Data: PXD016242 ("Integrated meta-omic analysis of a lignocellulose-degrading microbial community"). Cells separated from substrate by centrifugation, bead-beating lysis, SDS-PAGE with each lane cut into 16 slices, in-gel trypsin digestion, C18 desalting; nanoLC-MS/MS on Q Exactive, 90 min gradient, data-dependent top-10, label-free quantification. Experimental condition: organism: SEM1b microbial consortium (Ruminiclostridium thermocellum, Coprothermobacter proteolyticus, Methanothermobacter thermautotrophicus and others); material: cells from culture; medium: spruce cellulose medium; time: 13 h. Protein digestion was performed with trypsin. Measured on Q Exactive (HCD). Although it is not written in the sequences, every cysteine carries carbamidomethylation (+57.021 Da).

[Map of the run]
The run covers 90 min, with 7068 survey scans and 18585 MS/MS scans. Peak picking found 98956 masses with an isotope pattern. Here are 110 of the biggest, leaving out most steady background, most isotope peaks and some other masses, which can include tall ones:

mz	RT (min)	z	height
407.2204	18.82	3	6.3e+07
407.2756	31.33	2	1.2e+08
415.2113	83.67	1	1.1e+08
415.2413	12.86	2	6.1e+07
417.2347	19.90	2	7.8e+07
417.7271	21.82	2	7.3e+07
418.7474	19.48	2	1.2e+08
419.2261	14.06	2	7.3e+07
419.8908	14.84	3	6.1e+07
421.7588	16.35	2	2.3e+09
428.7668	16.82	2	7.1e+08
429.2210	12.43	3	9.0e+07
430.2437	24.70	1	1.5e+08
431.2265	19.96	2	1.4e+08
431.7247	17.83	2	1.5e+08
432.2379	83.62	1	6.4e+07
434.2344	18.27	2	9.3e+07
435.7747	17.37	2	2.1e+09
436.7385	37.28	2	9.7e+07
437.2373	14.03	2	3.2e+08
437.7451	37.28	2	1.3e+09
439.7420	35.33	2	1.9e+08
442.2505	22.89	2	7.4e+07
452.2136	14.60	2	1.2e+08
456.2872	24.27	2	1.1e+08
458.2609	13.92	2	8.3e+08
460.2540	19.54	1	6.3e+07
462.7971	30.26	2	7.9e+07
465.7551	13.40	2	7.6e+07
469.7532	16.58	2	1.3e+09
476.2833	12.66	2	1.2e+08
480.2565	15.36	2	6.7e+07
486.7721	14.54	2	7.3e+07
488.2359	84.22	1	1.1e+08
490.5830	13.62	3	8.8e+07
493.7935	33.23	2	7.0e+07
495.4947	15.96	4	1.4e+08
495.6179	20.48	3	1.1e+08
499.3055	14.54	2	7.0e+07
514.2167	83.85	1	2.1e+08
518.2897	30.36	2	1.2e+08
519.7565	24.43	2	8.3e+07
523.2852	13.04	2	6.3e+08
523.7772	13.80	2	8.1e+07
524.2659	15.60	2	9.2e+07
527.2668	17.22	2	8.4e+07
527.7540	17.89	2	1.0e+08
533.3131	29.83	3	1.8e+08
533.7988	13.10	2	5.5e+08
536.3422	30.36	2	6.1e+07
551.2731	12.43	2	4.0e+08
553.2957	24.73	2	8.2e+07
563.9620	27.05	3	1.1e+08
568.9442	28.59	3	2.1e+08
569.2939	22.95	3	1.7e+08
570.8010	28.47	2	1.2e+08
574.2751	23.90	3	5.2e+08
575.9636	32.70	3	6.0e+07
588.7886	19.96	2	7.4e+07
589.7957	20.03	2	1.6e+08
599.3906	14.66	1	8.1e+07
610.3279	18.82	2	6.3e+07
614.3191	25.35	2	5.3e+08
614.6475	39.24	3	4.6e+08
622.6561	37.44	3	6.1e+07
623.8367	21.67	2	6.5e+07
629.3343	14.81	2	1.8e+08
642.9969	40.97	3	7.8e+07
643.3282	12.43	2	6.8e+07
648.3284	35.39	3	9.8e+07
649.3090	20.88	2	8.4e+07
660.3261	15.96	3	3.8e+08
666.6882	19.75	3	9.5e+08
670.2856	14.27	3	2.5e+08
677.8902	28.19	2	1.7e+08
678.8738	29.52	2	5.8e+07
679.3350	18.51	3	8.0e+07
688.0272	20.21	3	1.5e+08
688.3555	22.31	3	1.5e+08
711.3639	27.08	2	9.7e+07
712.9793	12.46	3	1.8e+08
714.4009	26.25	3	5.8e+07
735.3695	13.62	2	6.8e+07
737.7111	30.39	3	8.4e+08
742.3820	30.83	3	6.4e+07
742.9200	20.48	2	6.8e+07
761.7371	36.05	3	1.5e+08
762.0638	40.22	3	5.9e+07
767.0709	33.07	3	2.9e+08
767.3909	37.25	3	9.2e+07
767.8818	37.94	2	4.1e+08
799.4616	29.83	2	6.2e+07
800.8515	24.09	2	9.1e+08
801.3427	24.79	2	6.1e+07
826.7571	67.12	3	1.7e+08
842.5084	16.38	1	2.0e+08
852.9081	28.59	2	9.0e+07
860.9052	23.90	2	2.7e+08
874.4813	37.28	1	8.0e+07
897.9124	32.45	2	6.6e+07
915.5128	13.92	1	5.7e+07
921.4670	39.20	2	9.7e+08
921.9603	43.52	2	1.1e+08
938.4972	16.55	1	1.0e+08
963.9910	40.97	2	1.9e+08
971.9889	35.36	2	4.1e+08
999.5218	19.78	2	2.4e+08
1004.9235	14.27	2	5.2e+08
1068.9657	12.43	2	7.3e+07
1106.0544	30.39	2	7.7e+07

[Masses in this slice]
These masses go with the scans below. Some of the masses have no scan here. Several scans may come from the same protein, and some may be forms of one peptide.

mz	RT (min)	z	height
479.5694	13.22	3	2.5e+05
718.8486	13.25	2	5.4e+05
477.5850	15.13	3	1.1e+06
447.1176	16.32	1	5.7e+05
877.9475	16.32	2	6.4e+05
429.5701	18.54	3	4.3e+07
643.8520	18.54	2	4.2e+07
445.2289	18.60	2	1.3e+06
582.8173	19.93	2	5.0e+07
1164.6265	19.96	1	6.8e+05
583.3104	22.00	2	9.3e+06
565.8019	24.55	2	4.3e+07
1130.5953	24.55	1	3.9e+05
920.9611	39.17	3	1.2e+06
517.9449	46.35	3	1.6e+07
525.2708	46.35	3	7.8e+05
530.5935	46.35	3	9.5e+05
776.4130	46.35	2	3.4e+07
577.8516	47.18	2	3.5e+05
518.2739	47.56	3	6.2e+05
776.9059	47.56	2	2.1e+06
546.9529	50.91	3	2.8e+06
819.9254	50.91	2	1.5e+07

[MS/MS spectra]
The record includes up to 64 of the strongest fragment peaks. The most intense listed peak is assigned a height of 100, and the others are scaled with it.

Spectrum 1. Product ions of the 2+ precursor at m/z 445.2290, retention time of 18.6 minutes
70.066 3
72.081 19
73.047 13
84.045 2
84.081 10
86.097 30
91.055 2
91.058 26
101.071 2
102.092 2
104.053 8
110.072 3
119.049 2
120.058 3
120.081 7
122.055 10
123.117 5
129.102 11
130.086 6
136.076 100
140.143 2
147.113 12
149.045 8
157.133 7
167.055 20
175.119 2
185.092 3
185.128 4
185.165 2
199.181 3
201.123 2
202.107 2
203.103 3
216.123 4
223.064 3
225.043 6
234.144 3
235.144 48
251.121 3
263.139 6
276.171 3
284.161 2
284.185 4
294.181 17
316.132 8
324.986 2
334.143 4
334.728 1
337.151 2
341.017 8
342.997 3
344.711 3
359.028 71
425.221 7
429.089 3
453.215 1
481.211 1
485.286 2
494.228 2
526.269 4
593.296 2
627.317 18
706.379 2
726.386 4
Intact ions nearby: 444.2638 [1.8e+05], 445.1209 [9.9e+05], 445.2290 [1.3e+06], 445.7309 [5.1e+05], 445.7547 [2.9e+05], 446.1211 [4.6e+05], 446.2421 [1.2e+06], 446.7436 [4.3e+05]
Match: YVTTMFK
Confidence: high, 99%
Peak assignments: imm V at 72.081; imm K-17 at 84.081; imm M at 104.053; imm F at 120.081; y1-18 at 129.102; y1-17 at 130.086; imm Y at 136.076; y1 at 147.113; internal TT-18 at 185.092; internal VT at 201.123; internal TT at 203.103; a2 at 235.144; b2 at 263.139; y2-18 at 276.171; y2 at 294.181; internal TTM-18 at 316.132; internal TTM at 334.143; y3 at 425.221; internal TTMF at 481.211; y4 at 526.269; y5 at 627.317; y6 at 726.386

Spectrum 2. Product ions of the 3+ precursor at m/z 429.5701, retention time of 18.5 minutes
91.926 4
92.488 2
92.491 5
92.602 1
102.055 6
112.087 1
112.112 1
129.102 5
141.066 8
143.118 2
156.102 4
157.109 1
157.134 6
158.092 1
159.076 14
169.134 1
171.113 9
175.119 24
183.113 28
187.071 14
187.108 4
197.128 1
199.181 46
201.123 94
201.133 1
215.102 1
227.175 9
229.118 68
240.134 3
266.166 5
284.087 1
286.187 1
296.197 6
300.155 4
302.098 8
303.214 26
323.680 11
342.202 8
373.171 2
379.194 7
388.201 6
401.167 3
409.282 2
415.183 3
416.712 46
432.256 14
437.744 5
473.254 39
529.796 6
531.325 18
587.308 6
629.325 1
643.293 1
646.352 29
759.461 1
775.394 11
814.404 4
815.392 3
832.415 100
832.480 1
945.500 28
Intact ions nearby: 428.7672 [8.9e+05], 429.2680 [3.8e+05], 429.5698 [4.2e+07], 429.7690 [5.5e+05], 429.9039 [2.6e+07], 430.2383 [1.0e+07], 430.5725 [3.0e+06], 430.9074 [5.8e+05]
Match: LDIIGEDVEKR
Confidence: high, 99%
Peak assignments: imm E at 102.055; imm R-17 at 112.087; internal IG-28 at 143.118; y1-18 at 157.109; y1-17 at 158.092; internal GE-28 at 159.076; internal IG at 171.113; y1 at 175.119; internal GE at 187.071; internal DV-28 at 187.108; internal II-28 at 199.181; a2 at 201.123; internal DV at 215.102; internal II at 227.175; b2 at 229.118; y4(2+) at 266.166; internal GED-18 at 284.087; y2-17 at 286.187; internal IGE at 300.155; internal GED at 302.098; y2 at 303.214; y5(2+) at 323.680; b3 at 342.202; y6-18(2+) at 379.194; y6(2+) at 388.201; internal GEDV at 401.167; internal IGED at 415.183; y7(2+) at 416.712; y3 at 432.256; y8(2+) at 473.254; y9(2+) at 529.796; y4 at 531.325; y10(2+) at 587.308; y5-17 at 629.325; y5 at 646.352; y6 at 775.394; y7-18 at 814.404; y7-17 at 815.392; y7 at 832.415; y8 at 945.500

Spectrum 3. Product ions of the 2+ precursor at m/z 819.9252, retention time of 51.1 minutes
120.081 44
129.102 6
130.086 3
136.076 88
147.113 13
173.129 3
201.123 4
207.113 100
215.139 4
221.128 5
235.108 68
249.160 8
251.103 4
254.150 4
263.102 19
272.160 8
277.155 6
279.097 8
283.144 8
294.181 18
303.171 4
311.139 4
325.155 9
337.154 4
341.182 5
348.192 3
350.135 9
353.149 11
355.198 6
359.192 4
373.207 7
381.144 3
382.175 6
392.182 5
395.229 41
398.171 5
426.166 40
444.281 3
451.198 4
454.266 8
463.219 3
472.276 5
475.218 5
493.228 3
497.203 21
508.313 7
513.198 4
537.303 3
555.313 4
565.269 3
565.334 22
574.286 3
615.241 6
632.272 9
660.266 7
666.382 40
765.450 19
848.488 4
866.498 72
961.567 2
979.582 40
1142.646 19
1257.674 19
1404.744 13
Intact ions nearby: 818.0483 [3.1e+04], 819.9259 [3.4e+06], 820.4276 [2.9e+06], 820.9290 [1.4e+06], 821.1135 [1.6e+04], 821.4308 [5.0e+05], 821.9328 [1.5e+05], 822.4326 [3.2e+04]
Match: AYFDYITVTGITFK
Confidence: high, 99%
Peak assignments: imm F at 120.081; y1-18 at 129.102; y1-17 at 130.086; imm Y at 136.076; y1 at 147.113; internal TV-28 at 173.129; internal TV at 201.123; a2 at 207.113; internal IT at 215.139; b2 at 235.108; internal DY-28 at 251.103; internal TGI-18 at 254.150; internal FD at 263.102; internal TGI at 272.160; y2-17 at 277.155; internal DY at 279.097; internal YF-28 at 283.144; y2 at 294.181; internal YF at 311.139; internal TVTG at 359.192; internal TGIT at 373.207; b3 at 382.175; internal DYI at 392.182; y3 at 395.229; internal YFD at 426.166; internal DYIT at 493.228; b4 at 497.203; y4 at 508.313; y5 at 565.334; a5 at 632.272; b5 at 660.266; y6 at 666.382; y7 at 765.450; y8-18 at 848.488; y8 at 866.498; y9-18 at 961.567; y9 at 979.582; y10 at 1142.646; y11 at 1257.674; y12 at 1404.744

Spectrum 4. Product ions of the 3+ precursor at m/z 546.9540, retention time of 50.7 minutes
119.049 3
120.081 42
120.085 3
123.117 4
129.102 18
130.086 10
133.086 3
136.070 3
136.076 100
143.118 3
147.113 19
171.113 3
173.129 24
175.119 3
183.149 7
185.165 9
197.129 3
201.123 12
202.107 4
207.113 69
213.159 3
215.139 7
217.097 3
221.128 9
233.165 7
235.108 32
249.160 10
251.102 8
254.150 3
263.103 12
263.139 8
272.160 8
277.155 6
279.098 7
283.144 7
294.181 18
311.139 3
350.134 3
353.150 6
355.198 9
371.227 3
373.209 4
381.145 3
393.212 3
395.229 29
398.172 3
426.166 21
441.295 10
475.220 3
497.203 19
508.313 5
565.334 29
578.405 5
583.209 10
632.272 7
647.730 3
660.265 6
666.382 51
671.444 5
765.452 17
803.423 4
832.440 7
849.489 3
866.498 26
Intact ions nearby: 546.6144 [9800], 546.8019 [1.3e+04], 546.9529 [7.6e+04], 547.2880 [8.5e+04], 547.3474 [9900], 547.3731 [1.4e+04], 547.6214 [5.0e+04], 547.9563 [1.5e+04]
Same neutral mass as scan 3, at another charge and at about the same time. Shared peaks include scan 3's y1, y2, y3, y4, y5, y6, y7 and y8.
Match: AYFDYITVTGITFK
Confidence: high, 99%
Peak assignments: imm F at 120.081; y1-18 at 129.102; y1-17 at 130.086; imm Y at 136.076; internal GI-28 at 143.118; y1 at 147.113; internal GI at 171.113; internal TV-28 at 173.129; internal IT-18 at 197.129; internal TV at 201.123; a2 at 207.113; internal IT at 215.139; b2-18 at 217.097; b2 at 235.108; internal DY-28 at 251.102; internal TGI-18 at 254.150; internal FD at 263.103; internal TGI at 272.160; y2-17 at 277.155; internal DY at 279.098; internal YF-28 at 283.144; y2 at 294.181; internal YF at 311.139; internal VTGI at 371.227; internal TGIT at 373.209; y3 at 395.229; internal YFD at 426.166; b4 at 497.203; y4 at 508.313; y5 at 565.334; a5 at 632.272; b5 at 660.265; y6 at 666.382; y7 at 765.452; y8 at 866.498

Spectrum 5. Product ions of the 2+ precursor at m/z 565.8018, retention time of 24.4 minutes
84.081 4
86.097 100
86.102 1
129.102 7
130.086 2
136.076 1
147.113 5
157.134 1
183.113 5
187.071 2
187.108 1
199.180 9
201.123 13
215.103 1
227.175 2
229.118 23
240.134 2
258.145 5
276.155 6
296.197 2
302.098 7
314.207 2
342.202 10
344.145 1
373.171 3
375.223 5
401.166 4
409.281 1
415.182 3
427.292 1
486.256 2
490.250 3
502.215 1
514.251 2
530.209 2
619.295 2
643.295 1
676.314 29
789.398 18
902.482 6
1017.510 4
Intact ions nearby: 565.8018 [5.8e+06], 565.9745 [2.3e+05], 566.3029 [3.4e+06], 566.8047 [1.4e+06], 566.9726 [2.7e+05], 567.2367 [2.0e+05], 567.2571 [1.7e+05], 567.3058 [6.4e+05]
Compared with scan 2, this peptide measures about 156.10 Da lighter. The peaks in common include that scan's b2 and b3. Moved by the same mass: scan 2's y2 to 147.113 (y1 here), y3 to 276.155 (y2 here), y4 to 375.223 (y3 here), y5 to 490.250 (y4 here), y6 to 619.295 (y5 here).
Match: LDIIGEDVEK
Confidence: high, 99%
Peak assignments: imm K-17 at 84.081; imm L/I at 86.097; y1-18 at 129.102; y1-17 at 130.086; y1 at 147.113; internal GE at 187.071; internal DV-28 at 187.108; internal II-28 at 199.180; a2 at 201.123; internal DV at 215.103; internal II at 227.175; b2 at 229.118; y2-18 at 258.145; y2 at 276.155; internal GED at 302.098; a3 at 314.207; b3 at 342.202; internal EDV at 344.145; y3 at 375.223; internal GEDV at 401.166; internal IGED at 415.182; y4 at 490.250; y5 at 619.295; y6 at 676.314; y7 at 789.398; y8 at 902.482; y9 at 1017.510

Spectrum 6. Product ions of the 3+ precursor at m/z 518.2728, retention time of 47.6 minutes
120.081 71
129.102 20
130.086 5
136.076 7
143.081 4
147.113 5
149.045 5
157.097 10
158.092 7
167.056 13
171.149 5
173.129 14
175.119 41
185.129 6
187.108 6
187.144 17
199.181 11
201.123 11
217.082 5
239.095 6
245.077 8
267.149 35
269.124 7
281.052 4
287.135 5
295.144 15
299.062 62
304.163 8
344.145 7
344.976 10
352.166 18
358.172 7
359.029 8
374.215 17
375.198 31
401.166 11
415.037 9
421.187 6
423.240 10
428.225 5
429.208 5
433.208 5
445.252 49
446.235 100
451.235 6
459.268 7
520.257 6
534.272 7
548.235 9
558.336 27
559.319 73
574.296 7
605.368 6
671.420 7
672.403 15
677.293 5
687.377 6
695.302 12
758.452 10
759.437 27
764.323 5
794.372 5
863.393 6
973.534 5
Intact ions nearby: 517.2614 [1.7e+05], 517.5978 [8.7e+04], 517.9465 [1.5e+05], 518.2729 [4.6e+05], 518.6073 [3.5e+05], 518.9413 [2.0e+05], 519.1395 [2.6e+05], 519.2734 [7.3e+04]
Match: FFGVEDVSLIAAQ[Deamidated]R
Confidence: high, 99%
Peak assignments: imm F at 120.081; internal GV-28 at 129.102; internal AA at 143.081; internal GV at 157.097; y1-17 at 158.092; internal SL-28 at 173.129; y1 at 175.119; internal IA at 185.129; internal VS at 187.108; internal SL at 201.123; internal ED-28 at 217.082; internal ED at 245.077; a2 at 267.149; y2-17 at 287.135; b2 at 295.144; y2 at 304.163; internal VED at 344.145; b3 at 352.166; y3-17 at 358.172; y3 at 375.198; internal GVED at 401.166; a4 at 423.240; y4-18 at 428.225; y4-17 at 429.208; internal FGVE at 433.208; y4 at 446.235; b4 at 451.235; y5 at 559.319; y6 at 672.403; b6-18 at 677.293; b6 at 695.302; y7 at 759.437; b7 at 794.372; b8-18 at 863.393; y9 at 973.534

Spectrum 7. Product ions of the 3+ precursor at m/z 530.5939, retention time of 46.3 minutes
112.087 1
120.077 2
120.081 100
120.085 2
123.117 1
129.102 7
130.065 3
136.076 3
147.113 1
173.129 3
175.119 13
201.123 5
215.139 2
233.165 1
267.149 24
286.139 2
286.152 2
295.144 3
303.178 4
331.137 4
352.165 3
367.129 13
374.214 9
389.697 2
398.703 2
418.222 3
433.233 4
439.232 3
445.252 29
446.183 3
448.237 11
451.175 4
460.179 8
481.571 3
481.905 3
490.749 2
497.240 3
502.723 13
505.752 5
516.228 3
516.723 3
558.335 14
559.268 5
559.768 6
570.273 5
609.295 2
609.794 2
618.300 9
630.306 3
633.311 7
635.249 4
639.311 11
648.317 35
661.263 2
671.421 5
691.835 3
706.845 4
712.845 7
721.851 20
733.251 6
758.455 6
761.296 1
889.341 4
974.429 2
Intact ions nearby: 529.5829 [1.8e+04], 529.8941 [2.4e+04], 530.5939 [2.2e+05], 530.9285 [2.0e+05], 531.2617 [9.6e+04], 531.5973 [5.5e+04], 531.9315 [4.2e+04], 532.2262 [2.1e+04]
Relative to scan 6, this peptide measures about 36.96 Da heavier. The peaks in common include that scan's b2, b3 and y1.
Match: FFGVEDVSLIAAQR + a calcium ion in place of two protons (+37.947 Da) (site open)
Confidence: fairly high, 90%
Peak assignments: imm R-17 at 112.087; imm F at 120.081; internal SL-28 at 173.129; y1 at 175.119; internal SL at 201.123; a2 at 267.149; internal GVE at 286.139; y2-17 at 286.152; b2 at 295.144; y2 at 303.178; b3 at 352.165; y3 at 374.214; y4 at 445.252; y13(3+) at 481.571; y13(3+) 13C at 481.905; y9-17(2+) at 497.240; y9(2+) at 505.752; y5 at 558.335; y10(2+) at 570.273; y12-18(2+) at 639.311; y12(2+) at 648.317; y6 at 671.421; y13-18(2+) at 712.845; y13(2+) at 721.851; b6 at 733.251; y7 at 758.455

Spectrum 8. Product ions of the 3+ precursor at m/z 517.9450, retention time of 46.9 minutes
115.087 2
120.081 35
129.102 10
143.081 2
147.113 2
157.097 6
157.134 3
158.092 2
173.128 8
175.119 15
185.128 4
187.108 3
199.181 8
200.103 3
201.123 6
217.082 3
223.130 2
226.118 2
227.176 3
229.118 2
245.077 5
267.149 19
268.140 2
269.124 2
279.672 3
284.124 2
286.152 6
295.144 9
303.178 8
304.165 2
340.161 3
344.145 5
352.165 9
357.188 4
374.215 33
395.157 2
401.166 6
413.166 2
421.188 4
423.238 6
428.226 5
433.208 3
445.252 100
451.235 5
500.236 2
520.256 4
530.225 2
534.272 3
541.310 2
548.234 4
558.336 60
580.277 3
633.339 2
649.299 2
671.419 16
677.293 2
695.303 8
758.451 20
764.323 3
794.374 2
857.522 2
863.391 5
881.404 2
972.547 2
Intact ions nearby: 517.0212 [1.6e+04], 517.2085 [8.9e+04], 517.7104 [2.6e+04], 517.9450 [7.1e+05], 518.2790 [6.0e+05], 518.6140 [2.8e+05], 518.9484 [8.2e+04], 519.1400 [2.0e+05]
Compared with scan 6, the neutral mass is about 0.98 Da lighter. Recurring here: scan 6's b2, b3, b4, b6, b7 and y1. Shifted by that mass: that scan's y2 to 303.178, y3 to 374.215, y4 to 445.252, y5 to 558.336, y6 to 671.419.
Match: FFGVEDVSLIAAQR
Confidence: high, 99%
Peak assignments: internal AA-28 at 115.087; imm F at 120.081; internal GV-28 at 129.102; internal AA at 143.081; internal GV at 157.097; internal IA-28 at 157.134; y1-17 at 158.092; internal SL-28 at 173.128; y1 at 175.119; internal IA at 185.128; internal VS at 187.108; internal LI-28 at 199.181; internal AQ at 200.103; internal SL at 201.123; internal ED-28 at 217.082; y4(2+) at 223.130; internal LI at 227.176; internal VE at 229.118; internal ED at 245.077; a2 at 267.149; y5(2+) at 279.672; y2-17 at 286.152; b2 at 295.144; y2 at 303.178; internal FGV at 304.165; internal VED at 344.145; b3 at 352.165; y3-17 at 357.188; y3 at 374.215; internal GVED at 401.166; a4 at 423.238; y4-17 at 428.226; internal FGVE at 433.208; y4 at 445.252; b4 at 451.235; y5-17 at 541.310; y5 at 558.336; b5 at 580.277; y6 at 671.419; b6-18 at 677.293; b6 at 695.303; y7 at 758.451; b7 at 794.374; y8 at 857.522; b8-18 at 863.391; b8 at 881.404; y9 at 972.547

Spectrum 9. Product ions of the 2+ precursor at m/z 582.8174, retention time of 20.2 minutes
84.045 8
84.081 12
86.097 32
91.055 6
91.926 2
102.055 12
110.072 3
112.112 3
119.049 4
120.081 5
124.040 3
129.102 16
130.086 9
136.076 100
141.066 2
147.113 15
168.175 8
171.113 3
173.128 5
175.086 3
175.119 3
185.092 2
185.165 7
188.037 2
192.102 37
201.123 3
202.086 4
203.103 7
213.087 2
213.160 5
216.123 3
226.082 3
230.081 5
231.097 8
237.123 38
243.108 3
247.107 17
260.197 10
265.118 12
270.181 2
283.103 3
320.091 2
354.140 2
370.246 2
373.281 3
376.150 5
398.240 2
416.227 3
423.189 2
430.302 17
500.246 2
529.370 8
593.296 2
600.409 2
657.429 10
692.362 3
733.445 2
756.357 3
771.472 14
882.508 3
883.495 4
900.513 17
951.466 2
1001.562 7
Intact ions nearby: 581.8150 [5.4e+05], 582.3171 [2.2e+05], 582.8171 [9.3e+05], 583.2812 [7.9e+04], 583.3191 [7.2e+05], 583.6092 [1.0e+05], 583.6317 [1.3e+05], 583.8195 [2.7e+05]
Match: YTENGAVGLLK
Confidence: high, 99%
Peak assignments: imm E-18 at 84.045; imm K-17 at 84.081; imm L/I at 86.097; imm E at 102.055; y1-18 at 129.102; y1-17 at 130.086; imm Y at 136.076; y1 at 147.113; internal AV at 171.113; internal TE-28 at 203.103; internal TE-18 at 213.087; internal TE at 231.097; a2 at 237.123; internal NGA at 243.108; b2-18 at 247.107; y2 at 260.197; b2 at 265.118; internal VGL at 270.181; y3 at 373.281; b3-18 at 376.150; y4 at 430.302; y5 at 529.370; y6 at 600.409; y7 at 657.429; y8 at 771.472; y9-18 at 882.508; y9-17 at 883.495; y9 at 900.513; y10 at 1001.562

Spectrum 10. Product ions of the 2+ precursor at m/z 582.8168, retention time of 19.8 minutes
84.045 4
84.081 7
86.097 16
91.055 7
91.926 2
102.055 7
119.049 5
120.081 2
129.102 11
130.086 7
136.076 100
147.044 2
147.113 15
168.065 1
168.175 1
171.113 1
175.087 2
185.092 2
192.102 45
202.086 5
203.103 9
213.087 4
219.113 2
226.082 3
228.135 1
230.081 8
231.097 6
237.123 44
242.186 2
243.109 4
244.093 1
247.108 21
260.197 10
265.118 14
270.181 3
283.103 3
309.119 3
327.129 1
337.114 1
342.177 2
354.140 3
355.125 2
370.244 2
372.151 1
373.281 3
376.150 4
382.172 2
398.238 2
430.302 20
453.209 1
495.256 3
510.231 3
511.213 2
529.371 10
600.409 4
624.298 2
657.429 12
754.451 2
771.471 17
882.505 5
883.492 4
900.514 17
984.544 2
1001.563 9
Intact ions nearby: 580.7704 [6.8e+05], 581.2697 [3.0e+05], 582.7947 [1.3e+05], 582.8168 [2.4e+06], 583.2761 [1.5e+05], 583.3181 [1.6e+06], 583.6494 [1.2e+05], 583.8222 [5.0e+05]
Same precursor as scan 9 and at about the same time. Shared peaks include scan 9's y3, y4, y5, y6, y7, y8, y9 and y10.
Match: YTENGAVGLLK
Confidence: high, 99%
Peak assignments: imm E-18 at 84.045; imm K-17 at 84.081; imm L/I at 86.097; imm E at 102.055; y1-18 at 129.102; y1-17 at 130.086; imm Y at 136.076; y1 at 147.113; internal AV at 171.113; internal TE-28 at 203.103; internal TE-18 at 213.087; internal EN-18 at 226.082; internal GAV at 228.135; internal TE at 231.097; a2 at 237.123; y2-18 at 242.186; internal NGA at 243.109; internal EN at 244.093; b2-18 at 247.108; y2 at 260.197; b2 at 265.118; internal VGL at 270.181; internal NGAV at 342.177; internal ENGA at 372.151; y3 at 373.281; b3-18 at 376.150; y4 at 430.302; y5 at 529.371; y6 at 600.409; y7 at 657.429; y8-17 at 754.451; y8 at 771.471; y9-18 at 882.505; y9-17 at 883.492; y9 at 900.514; y10-17 at 984.544; y10 at 1001.563

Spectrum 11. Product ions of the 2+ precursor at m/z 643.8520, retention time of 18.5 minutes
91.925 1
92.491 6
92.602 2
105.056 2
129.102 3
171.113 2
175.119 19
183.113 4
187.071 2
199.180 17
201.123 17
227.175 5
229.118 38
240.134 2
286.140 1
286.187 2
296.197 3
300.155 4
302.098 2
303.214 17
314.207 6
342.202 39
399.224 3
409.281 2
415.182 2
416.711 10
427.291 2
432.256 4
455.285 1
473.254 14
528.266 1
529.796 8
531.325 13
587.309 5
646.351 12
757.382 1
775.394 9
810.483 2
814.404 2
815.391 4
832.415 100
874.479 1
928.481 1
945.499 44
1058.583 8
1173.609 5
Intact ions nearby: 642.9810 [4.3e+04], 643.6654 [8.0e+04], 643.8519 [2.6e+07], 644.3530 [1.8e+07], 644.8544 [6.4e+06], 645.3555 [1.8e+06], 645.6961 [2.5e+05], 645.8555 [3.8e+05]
Same neutral mass as scan 2, at another charge and at about the same time. Recurring here: scan 2's y5, y6, y7, y7(2+), y8, y8(2+), y9(2+) and y10(2+).
Match: LDIIGEDVEKR
Confidence: high, 99%
Peak assignments: internal IG at 171.113; y1 at 175.119; internal GE at 187.071; internal II-28 at 199.180; a2 at 201.123; internal II at 227.175; b2 at 229.118; y2-17 at 286.187; internal IGE at 300.155; internal GED at 302.098; y2 at 303.214; a3 at 314.207; b3 at 342.202; internal DIIG at 399.224; internal IGED at 415.182; y7(2+) at 416.711; a4 at 427.291; y3 at 432.256; b4 at 455.285; y8(2+) at 473.254; y9(2+) at 529.796; y4 at 531.325; y10(2+) at 587.309; y5 at 646.351; y6-18 at 757.382; y6 at 775.394; y7-18 at 814.404; y7-17 at 815.391; y7 at 832.415; y8-17 at 928.481; y8 at 945.499; y9 at 1058.583; y10 at 1173.609

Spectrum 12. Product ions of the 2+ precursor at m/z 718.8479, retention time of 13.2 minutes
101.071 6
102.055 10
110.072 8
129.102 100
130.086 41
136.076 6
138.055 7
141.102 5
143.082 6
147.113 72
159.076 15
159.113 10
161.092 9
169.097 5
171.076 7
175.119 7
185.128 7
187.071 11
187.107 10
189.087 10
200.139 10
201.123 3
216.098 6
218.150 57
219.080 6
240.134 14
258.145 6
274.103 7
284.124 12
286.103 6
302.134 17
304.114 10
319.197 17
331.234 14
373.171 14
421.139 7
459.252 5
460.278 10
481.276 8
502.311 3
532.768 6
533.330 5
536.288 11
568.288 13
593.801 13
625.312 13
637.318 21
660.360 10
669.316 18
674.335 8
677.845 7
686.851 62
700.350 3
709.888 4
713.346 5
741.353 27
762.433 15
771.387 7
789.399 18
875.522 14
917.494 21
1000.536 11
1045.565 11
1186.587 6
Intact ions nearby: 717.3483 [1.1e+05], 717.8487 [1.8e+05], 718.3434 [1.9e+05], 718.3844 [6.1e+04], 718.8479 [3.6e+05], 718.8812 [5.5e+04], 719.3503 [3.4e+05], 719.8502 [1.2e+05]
Match: VSDAM[Oxidation]KEAEQ[Deamidated]LAK
Confidence: high, 99%
Peak assignments: imm E at 102.055; y1-18 at 129.102; y1-17 at 130.086; y1 at 147.113; a2 at 159.113; b2-18 at 169.097; b2 at 187.107; y2-18 at 200.139; y2-17 at 201.123; y2 at 218.150; internal SDA at 274.103; b3-18 at 284.124; b3 at 302.134; y3 at 331.234; b4 at 373.171; internal SDAM[Oxidation] at 421.139; y8(2+) at 459.252; y4 at 460.278; y9(2+) at 532.768; y10-64(2+) at 536.288; y10(2+) at 568.288; y12-64(2+) at 637.318; y6 at 660.360; y12(2+) at 669.316; prec-64(2+) at 686.851; b7-64 at 713.346; y7-18 at 771.387; y7 at 789.399; y8 at 917.494; y9-64 at 1000.536; y11-64 at 1186.587

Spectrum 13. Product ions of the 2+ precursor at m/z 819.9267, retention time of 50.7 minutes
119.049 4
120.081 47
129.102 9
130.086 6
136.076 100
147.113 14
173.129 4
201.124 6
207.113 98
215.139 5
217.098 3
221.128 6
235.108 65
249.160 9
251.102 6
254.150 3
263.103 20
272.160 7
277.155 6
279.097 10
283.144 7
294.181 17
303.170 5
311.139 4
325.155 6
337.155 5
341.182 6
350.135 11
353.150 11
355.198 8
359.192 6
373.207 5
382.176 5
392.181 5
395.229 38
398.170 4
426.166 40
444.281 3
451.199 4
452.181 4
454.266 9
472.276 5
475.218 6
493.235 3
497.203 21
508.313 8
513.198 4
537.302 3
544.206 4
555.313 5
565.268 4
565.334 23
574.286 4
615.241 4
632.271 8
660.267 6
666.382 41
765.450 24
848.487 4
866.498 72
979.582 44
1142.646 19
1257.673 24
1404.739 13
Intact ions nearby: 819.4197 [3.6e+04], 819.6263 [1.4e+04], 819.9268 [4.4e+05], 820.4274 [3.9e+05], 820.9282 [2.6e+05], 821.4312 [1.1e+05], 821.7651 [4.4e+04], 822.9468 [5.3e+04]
Same neutral mass as scan 4, at another charge and at about the same time. Shared peaks include scan 4's y1, y2, y3, y4, y5, y6, y7 and y8.
Match: AYFDYITVTGITFK
Confidence: high, 99%
Peak assignments: imm F at 120.081; y1-18 at 129.102; y1-17 at 130.086; imm Y at 136.076; y1 at 147.113; internal TV-28 at 173.129; internal TV at 201.124; a2 at 207.113; internal IT at 215.139; b2-18 at 217.098; b2 at 235.108; internal DY-28 at 251.102; internal TGI-18 at 254.150; internal FD at 263.103; internal TGI at 272.160; y2-17 at 277.155; internal DY at 279.097; internal YF-28 at 283.144; y2 at 294.181; internal YF at 311.139; internal TVTG at 359.192; internal TGIT at 373.207; b3 at 382.176; internal DYI at 392.181; y3 at 395.229; internal YFD at 426.166; b4 at 497.203; y4 at 508.313; y5 at 565.334; a5 at 632.271; b5 at 660.267; y6 at 666.382; y7 at 765.450; y8-18 at 848.487; y8 at 866.498; y9 at 979.582; y10 at 1142.646; y11 at 1257.673; y12 at 1404.739

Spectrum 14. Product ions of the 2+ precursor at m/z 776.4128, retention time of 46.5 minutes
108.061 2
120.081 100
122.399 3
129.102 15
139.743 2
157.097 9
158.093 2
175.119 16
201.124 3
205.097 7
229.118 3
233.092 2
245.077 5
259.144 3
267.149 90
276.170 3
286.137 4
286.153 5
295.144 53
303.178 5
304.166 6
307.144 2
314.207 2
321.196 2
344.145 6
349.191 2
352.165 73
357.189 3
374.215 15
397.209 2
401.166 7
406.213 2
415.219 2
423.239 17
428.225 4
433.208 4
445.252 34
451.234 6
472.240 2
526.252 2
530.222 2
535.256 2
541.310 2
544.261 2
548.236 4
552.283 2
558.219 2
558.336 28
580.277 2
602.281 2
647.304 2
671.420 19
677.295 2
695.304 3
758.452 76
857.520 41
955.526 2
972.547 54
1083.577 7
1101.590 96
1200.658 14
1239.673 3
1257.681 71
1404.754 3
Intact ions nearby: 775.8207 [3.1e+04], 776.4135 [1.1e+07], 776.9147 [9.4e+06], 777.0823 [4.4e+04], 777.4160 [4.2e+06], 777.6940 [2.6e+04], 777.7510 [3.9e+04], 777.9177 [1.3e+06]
The same neutral mass as scan 8, in a different charge state and at about the same time. Shared peaks include scan 8's y2, y3, y4, y5, y6, y7, y8 and y9.
Match: FFGVEDVSLIAAQR
Confidence: high, 99%
Peak assignments: imm F at 120.081; internal GV-28 at 129.102; internal GV at 157.097; y1-17 at 158.093; y1 at 175.119; internal SL at 201.124; internal FG at 205.097; internal VE at 229.118; internal ED at 245.077; a2 at 267.149; internal GVE at 286.137; y2-17 at 286.153; b2 at 295.144; y2 at 303.178; internal FGV at 304.166; internal SLI at 314.207; internal VED at 344.145; b3 at 352.165; y3-17 at 357.189; y3 at 374.215; internal GVED at 401.166; internal DVSL at 415.219; a4 at 423.239; y4-17 at 428.225; internal FGVE at 433.208; y4 at 445.252; b4 at 451.234; y5-17 at 541.310; a5 at 552.283; y5 at 558.336; b5 at 580.277; y6 at 671.420; b6-18 at 677.295; b6 at 695.304; y7 at 758.452; y8 at 857.520; y9-17 at 955.526; y9 at 972.547; y10-18 at 1083.577; y10 at 1101.590; y11 at 1200.658; y12-18 at 1239.673; y12 at 1257.681; y13 at 1404.754

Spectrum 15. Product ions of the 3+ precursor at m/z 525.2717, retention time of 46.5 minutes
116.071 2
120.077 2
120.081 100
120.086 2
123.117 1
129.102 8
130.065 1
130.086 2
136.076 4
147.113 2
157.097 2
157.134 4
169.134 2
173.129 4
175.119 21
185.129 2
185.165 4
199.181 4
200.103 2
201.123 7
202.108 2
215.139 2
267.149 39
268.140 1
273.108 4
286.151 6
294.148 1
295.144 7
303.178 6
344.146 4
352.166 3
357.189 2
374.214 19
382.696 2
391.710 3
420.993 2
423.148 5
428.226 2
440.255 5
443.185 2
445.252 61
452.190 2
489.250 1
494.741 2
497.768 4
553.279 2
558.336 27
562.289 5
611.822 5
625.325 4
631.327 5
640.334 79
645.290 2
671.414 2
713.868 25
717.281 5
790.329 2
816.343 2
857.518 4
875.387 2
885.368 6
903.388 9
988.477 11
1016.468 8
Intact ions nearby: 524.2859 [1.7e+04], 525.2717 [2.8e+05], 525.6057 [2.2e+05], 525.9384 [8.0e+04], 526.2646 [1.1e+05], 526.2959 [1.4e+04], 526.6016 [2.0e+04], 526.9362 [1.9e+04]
Relative to scan 8, this peptide measures about 21.98 Da heavier. Shared peaks include that scan's b3, y1, y2, y3, y4, y5, y6 and y8. Moved by the same mass: scan 8's b6 to 717.281, b8 to 903.388.
Match: FFGVEDVSLIAAQR plus a sodium ion in place of a proton (+21.982 Da), site not determined
Confidence: fairly high, 90%
Peak assignments: imm F at 120.081; internal GV-28 at 129.102; internal GV at 157.097; internal IA-28 at 157.134; internal SL-28 at 173.129; y1 at 175.119; internal IA at 185.129; internal AQ at 200.103; internal SL at 201.123; a2 at 267.149; y2-17 at 286.151; b2 at 295.144; y2 at 303.178; b3 at 352.166; y3-17 at 357.189; y3 at 374.214; internal GVED[Cation:Na] at 423.148; y4-17 at 428.226; y4 at 445.252; y9-17(2+) at 489.250; y9(2+) at 497.768; y10-18(2+) at 553.279; y5 at 558.336; y10(2+) at 562.289; y11(2+) at 611.822; y12-18(2+) at 631.327; y12(2+) at 640.334; y6 at 671.414; y13(2+) at 713.868; b6 at 717.281; y8 at 857.518; a8 at 875.387; b8-18 at 885.368; b8 at 903.388; a9 at 988.477; b9 at 1016.468

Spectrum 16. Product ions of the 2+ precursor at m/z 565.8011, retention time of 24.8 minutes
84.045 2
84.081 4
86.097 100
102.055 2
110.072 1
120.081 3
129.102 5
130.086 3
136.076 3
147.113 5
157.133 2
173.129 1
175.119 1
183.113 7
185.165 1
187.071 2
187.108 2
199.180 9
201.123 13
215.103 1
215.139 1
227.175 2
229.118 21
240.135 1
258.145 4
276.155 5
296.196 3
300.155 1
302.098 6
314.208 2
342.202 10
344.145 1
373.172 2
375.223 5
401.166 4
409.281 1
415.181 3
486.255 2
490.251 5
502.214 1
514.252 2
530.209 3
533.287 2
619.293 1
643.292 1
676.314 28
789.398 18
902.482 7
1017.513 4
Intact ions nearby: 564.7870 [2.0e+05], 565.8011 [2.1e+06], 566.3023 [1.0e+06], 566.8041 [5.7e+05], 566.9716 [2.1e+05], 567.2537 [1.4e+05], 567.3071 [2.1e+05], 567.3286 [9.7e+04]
Same precursor as scan 5 and at about the same time. Shared peaks include that scan's y2, y3, y4, y5, y6, y7, y8 and y9.
Match: LDIIGEDVEK
Confidence: high, 99%
Peak assignments: imm E-18 at 84.045; imm K-17 at 84.081; imm L/I at 86.097; imm E at 102.055; y1-18 at 129.102; y1-17 at 130.086; y1 at 147.113; internal GE at 187.071; internal DV-28 at 187.108; internal II-28 at 199.180; a2 at 201.123; internal DV at 215.103; internal II at 227.175; b2 at 229.118; y2-18 at 258.145; y2 at 276.155; internal IGE at 300.155; internal GED at 302.098; a3 at 314.208; b3 at 342.202; internal EDV at 344.145; y3 at 375.223; internal GEDV at 401.166; internal IGED at 415.181; y4 at 490.251; y5 at 619.293; y6 at 676.314; y7 at 789.398; y8 at 902.482; y9 at 1017.513

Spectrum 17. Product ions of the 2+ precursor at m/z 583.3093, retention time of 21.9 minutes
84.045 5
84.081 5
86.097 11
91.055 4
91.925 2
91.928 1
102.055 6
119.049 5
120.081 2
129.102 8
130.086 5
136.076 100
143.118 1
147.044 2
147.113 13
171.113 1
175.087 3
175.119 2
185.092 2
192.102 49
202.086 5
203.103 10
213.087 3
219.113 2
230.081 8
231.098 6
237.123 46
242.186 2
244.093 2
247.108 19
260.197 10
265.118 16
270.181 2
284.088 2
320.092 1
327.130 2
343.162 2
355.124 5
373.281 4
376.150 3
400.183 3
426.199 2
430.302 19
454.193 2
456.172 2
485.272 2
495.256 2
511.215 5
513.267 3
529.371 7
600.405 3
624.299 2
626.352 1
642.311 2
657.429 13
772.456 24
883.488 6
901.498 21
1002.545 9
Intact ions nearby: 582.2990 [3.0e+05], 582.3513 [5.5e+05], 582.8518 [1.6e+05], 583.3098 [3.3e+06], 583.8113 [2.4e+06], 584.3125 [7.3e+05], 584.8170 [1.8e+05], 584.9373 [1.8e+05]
Relative to scan 9, the neutral mass is about 0.98 Da heavier. Recurring here: scan 9's b2, y1, y2, y3, y4, y5, y6 and y7. Shifted by that mass: scan 9's y8 to 772.456, y9 to 901.498, y10 to 1002.545.
Match: YTEN[Deamidated]GAVGLLK
Confidence: high, 99%
Peak assignments: imm E-18 at 84.045; imm K-17 at 84.081; imm L/I at 86.097; imm E at 102.055; y1-18 at 129.102; y1-17 at 130.086; imm Y at 136.076; internal AV-28 at 143.118; y1 at 147.113; internal AV at 171.113; internal TE-28 at 203.103; internal TE-18 at 213.087; internal TE at 231.098; a2 at 237.123; y2-18 at 242.186; internal N[Deamidated]GA at 244.093; b2-18 at 247.108; y2 at 260.197; b2 at 265.118; internal VGL at 270.181; internal N[Deamidated]GAV at 343.162; y3 at 373.281; b3-18 at 376.150; y4 at 430.302; y5 at 529.371; y6 at 600.405; y7 at 657.429; y8 at 772.456; y9-18 at 883.488; y9 at 901.498; y10 at 1002.545

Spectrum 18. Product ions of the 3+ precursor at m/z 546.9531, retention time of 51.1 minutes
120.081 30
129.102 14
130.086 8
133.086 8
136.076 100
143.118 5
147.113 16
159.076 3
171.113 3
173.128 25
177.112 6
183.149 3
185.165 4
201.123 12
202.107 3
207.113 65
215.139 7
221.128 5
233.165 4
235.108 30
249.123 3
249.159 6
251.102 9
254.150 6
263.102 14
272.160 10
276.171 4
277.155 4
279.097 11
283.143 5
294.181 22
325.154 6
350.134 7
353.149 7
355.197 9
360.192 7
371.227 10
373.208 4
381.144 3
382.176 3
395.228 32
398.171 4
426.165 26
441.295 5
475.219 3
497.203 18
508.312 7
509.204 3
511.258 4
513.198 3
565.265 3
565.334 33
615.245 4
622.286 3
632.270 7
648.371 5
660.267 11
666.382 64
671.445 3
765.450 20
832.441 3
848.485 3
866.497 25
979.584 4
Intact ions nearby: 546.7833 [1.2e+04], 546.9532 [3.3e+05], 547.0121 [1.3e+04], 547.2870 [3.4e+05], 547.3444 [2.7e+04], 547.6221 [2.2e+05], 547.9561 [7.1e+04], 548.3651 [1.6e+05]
Same neutral mass as scan 13, at another charge and at about the same time. Shared peaks include that scan's y2, y3, y4, y5, y6, y7, y8 and y9.
Match: AYFDYITVTGITFK
Confidence: high, 99%
Peak assignments: imm F at 120.081; y1-18 at 129.102; y1-17 at 130.086; imm Y at 136.076; internal GI-28 at 143.118; y1 at 147.113; internal TG at 159.076; internal GI at 171.113; internal TV-28 at 173.128; internal TV at 201.123; a2 at 207.113; internal IT at 215.139; internal TF-28 at 221.128; b2 at 235.108; internal TF at 249.123; internal DY-28 at 251.102; internal TGI-18 at 254.150; internal FD at 263.102; internal TGI at 272.160; y2-18 at 276.171; y2-17 at 277.155; internal DY at 279.097; y2 at 294.181; internal VTGI at 371.227; internal TGIT at 373.208; b3 at 382.176; y3 at 395.228; internal YFD at 426.165; b4 at 497.203; y4 at 508.312; y5 at 565.334; a5 at 632.270; y6-18 at 648.371; b5 at 660.267; y6 at 666.382; y7 at 765.450; y8-18 at 848.485; y8 at 866.497; y9 at 979.584

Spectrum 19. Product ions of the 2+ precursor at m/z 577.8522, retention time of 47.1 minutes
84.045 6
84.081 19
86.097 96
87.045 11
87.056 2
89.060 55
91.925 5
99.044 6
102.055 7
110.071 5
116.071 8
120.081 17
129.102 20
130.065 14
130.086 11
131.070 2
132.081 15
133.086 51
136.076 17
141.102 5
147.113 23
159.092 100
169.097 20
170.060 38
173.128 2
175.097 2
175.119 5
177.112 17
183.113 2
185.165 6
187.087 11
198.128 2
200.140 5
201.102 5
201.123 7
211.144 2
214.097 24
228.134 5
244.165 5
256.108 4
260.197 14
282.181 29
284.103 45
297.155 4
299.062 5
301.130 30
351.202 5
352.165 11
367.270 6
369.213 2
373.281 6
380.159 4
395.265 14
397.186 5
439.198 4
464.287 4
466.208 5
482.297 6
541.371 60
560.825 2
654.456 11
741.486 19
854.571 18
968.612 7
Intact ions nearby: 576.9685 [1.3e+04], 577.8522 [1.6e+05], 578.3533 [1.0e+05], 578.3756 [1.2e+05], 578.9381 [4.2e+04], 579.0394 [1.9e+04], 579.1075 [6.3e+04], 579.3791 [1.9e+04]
Match: WNLSIPAILK
Confidence: high, 99%
Peak assignments: imm K-17 at 84.081; imm L/I at 86.097; imm N at 87.056; y1-18 at 129.102; y1-17 at 130.086; internal PA-28 at 141.102; y1 at 147.113; imm W at 159.092; internal PA at 169.097; internal LS-28 at 173.128; internal LS-18 at 183.113; internal NL-28 at 200.140; internal LS at 201.123; internal IP at 211.144; internal NL at 228.134; y2 at 260.197; internal IPA at 282.181; b2-17 at 284.103; b2 at 301.130; internal SIPA at 369.213; y3 at 373.281; internal IPAI at 395.265; b3-17 at 397.186; y5 at 541.371; y6 at 654.456; y7 at 741.486; y8 at 854.571; y9 at 968.612

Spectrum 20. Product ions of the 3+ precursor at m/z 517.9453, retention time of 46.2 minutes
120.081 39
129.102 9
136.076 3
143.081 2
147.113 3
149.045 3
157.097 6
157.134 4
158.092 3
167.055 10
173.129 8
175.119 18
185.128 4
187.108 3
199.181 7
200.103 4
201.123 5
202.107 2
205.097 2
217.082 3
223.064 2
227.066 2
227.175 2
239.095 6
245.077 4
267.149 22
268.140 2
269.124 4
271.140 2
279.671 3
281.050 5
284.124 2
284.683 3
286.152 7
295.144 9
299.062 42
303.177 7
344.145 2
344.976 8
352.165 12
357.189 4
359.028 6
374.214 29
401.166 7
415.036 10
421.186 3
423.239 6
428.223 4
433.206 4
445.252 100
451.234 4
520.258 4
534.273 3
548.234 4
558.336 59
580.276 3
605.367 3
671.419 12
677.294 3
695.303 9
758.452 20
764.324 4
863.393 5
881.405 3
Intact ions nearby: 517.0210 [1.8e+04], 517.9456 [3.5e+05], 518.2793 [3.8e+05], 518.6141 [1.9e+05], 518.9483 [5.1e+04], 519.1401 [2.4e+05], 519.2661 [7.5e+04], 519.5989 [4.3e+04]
Same precursor as scan 8. The peaks in common include that scan's y1, y2, y3, y4, y5, y5(2+), y6 and y7.
Match: FFGVEDVSLIAAQR
Confidence: high, 99%
Peak assignments: imm F at 120.081; internal GV-28 at 129.102; internal AA at 143.081; internal GV at 157.097; internal IA-28 at 157.134; y1-17 at 158.092; internal SL-28 at 173.129; y1 at 175.119; internal IA at 185.128; internal VS at 187.108; internal LI-28 at 199.181; internal AQ at 200.103; internal SL at 201.123; internal FG at 205.097; internal ED-28 at 217.082; internal ED-18 at 227.066; internal LI at 227.175; internal ED at 245.077; a2 at 267.149; internal AAQ at 271.140; y5(2+) at 279.671; y2-17 at 286.152; b2 at 295.144; y2 at 303.177; internal VED at 344.145; b3 at 352.165; y3-17 at 357.189; y3 at 374.214; internal GVED at 401.166; a4 at 423.239; y4-17 at 428.223; internal FGVE at 433.206; y4 at 445.252; b4 at 451.234; y5 at 558.336; b5 at 580.276; y6 at 671.419; b6-18 at 677.294; b6 at 695.303; y7 at 758.452; b8-18 at 863.393; b8 at 881.405

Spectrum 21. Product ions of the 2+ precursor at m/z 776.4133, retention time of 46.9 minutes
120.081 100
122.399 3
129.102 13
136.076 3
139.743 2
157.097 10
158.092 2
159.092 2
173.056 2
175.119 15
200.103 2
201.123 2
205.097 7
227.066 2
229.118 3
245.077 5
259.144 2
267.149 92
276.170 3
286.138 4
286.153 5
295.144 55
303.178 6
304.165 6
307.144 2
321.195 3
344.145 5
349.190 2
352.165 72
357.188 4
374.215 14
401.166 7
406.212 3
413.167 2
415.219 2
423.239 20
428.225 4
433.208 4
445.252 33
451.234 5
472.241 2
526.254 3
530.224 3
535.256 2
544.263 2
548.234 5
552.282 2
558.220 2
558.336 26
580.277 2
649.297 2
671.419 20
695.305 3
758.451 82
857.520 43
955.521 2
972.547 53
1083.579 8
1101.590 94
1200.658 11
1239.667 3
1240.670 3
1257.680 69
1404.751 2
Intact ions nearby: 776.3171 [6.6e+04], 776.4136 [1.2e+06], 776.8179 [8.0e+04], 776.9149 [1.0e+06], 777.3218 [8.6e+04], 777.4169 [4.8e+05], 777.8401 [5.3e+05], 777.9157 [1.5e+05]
Same precursor as scan 14 and at about the same time. The peaks in common include that scan's y6, y7, y8, y9, y10, y11, y12 and y13.
Match: FFGVEDVSLIAAQR
Confidence: high, 99%
Peak assignments: imm F at 120.081; internal GV-28 at 129.102; internal GV at 157.097; y1-17 at 158.092; y1 at 175.119; internal AQ at 200.103; internal SL at 201.123; internal FG at 205.097; internal ED-18 at 227.066; internal VE at 229.118; internal ED at 245.077; a2 at 267.149; internal GVE at 286.138; y2-17 at 286.153; b2 at 295.144; y2 at 303.178; internal FGV at 304.165; internal VED at 344.145; b3 at 352.165; y3-17 at 357.188; y3 at 374.215; internal GVED at 401.166; internal DVSL at 415.219; a4 at 423.239; y4-17 at 428.225; internal FGVE at 433.208; y4 at 445.252; b4 at 451.234; a5 at 552.282; y5 at 558.336; b5 at 580.277; y6 at 671.419; b6 at 695.305; y7 at 758.451; y8 at 857.520; y9-17 at 955.521; y9 at 972.547; y10-18 at 1083.579; y10 at 1101.590; y11 at 1200.658; y12-18 at 1239.667; y12-18 13C at 1240.670; y12 at 1257.680; y13 at 1404.751

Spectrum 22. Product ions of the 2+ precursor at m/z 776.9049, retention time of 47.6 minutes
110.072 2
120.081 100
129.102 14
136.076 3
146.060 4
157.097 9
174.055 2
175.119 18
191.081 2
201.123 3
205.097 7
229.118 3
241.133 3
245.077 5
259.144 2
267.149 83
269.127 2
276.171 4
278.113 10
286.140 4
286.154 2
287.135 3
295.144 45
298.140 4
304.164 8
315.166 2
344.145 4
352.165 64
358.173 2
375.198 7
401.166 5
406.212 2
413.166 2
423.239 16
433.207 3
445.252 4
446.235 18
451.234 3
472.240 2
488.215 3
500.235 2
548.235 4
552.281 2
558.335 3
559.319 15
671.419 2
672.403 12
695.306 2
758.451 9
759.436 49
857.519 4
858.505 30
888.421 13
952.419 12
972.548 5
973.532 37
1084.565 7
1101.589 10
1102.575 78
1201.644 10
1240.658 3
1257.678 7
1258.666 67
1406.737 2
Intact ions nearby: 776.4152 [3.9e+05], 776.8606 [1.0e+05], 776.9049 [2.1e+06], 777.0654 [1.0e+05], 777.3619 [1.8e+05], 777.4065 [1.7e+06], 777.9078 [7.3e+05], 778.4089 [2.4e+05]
The same neutral mass as scan 6, at another charge and at about the same time. The peaks in common include scan 6's y1, y2, y3, y4, y5, y6, y7 and y9.
Match: FFGVEDVSLIAAQ[Deamidated]R
Confidence: high, 99%
Peak assignments: imm F at 120.081; internal GV-28 at 129.102; internal GV at 157.097; y1 at 175.119; internal SL at 201.123; internal FG at 205.097; internal VE at 229.118; internal ED at 245.077; a2 at 267.149; internal GVE at 286.140; y2-17 at 287.135; b2 at 295.144; y2 at 304.164; internal VED at 344.145; b3 at 352.165; y3-17 at 358.173; y3 at 375.198; internal GVED at 401.166; a4 at 423.239; internal FGVE at 433.207; y4 at 446.235; b4 at 451.234; y5 at 559.319; y6 at 672.403; b6 at 695.306; y7 at 759.436; y8 at 858.505; y9 at 973.532; y10-18 at 1084.565; y10 at 1102.575; y11 at 1201.644; y12-18 at 1240.658; y12 at 1258.666

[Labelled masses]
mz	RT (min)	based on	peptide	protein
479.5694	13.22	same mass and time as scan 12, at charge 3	VSDAM[Oxidation]KEAEQ[Deamidated]LAK	azoR
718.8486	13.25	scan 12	VSDAM[Oxidation]KEAEQ[Deamidated]LAK	azoR
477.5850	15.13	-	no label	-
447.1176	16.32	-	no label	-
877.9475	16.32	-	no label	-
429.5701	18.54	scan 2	LDIIGEDVEKR	azoR
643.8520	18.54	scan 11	LDIIGEDVEKR	azoR
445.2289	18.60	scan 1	YVTTMFK	azoR
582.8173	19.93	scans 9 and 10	YTENGAVGLLK	azoR
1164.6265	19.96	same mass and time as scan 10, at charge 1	YTENGAVGLLK	azoR
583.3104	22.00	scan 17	YTEN[Deamidated]GAVGLLK	azoR
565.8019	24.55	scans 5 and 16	LDIIGEDVEK	azoR
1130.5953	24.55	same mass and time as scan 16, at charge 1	LDIIGEDVEK	azoR
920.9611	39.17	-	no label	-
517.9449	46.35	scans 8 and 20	FFGVEDVSLIAAQR	azoR
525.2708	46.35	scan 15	FFGVEDVSLIAAQR with a sodium ion in place of a proton (+21.982 Da) (unlocalised)	azoR
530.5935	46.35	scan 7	FFGVEDVSLIAAQR and a calcium ion in place of two protons (+37.947 Da), position not fixed by the fragments	azoR
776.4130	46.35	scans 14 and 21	FFGVEDVSLIAAQR	azoR
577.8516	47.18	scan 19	WNLSIPAILK	azoR
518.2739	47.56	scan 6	FFGVEDVSLIAAQ[Deamidated]R	azoR
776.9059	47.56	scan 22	FFGVEDVSLIAAQ[Deamidated]R	azoR
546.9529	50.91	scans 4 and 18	AYFDYITVTGITFK	azoR
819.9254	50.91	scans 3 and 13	AYFDYITVTGITFK	azoR

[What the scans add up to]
- Scans 1, 2, 3, 4, 5, 6, 7, 8, 9, 10, 11, 12, 13, 14, 15, 16, 17, 18, 19, 20, 21 and 22: 8 peptides of FMN-dependent NADH:quinone oxidoreductase (azoR, B5Y659, Coprothermobacter proteolyticus). These scans cover residues 93-127 and 155-199 of its 201 residues.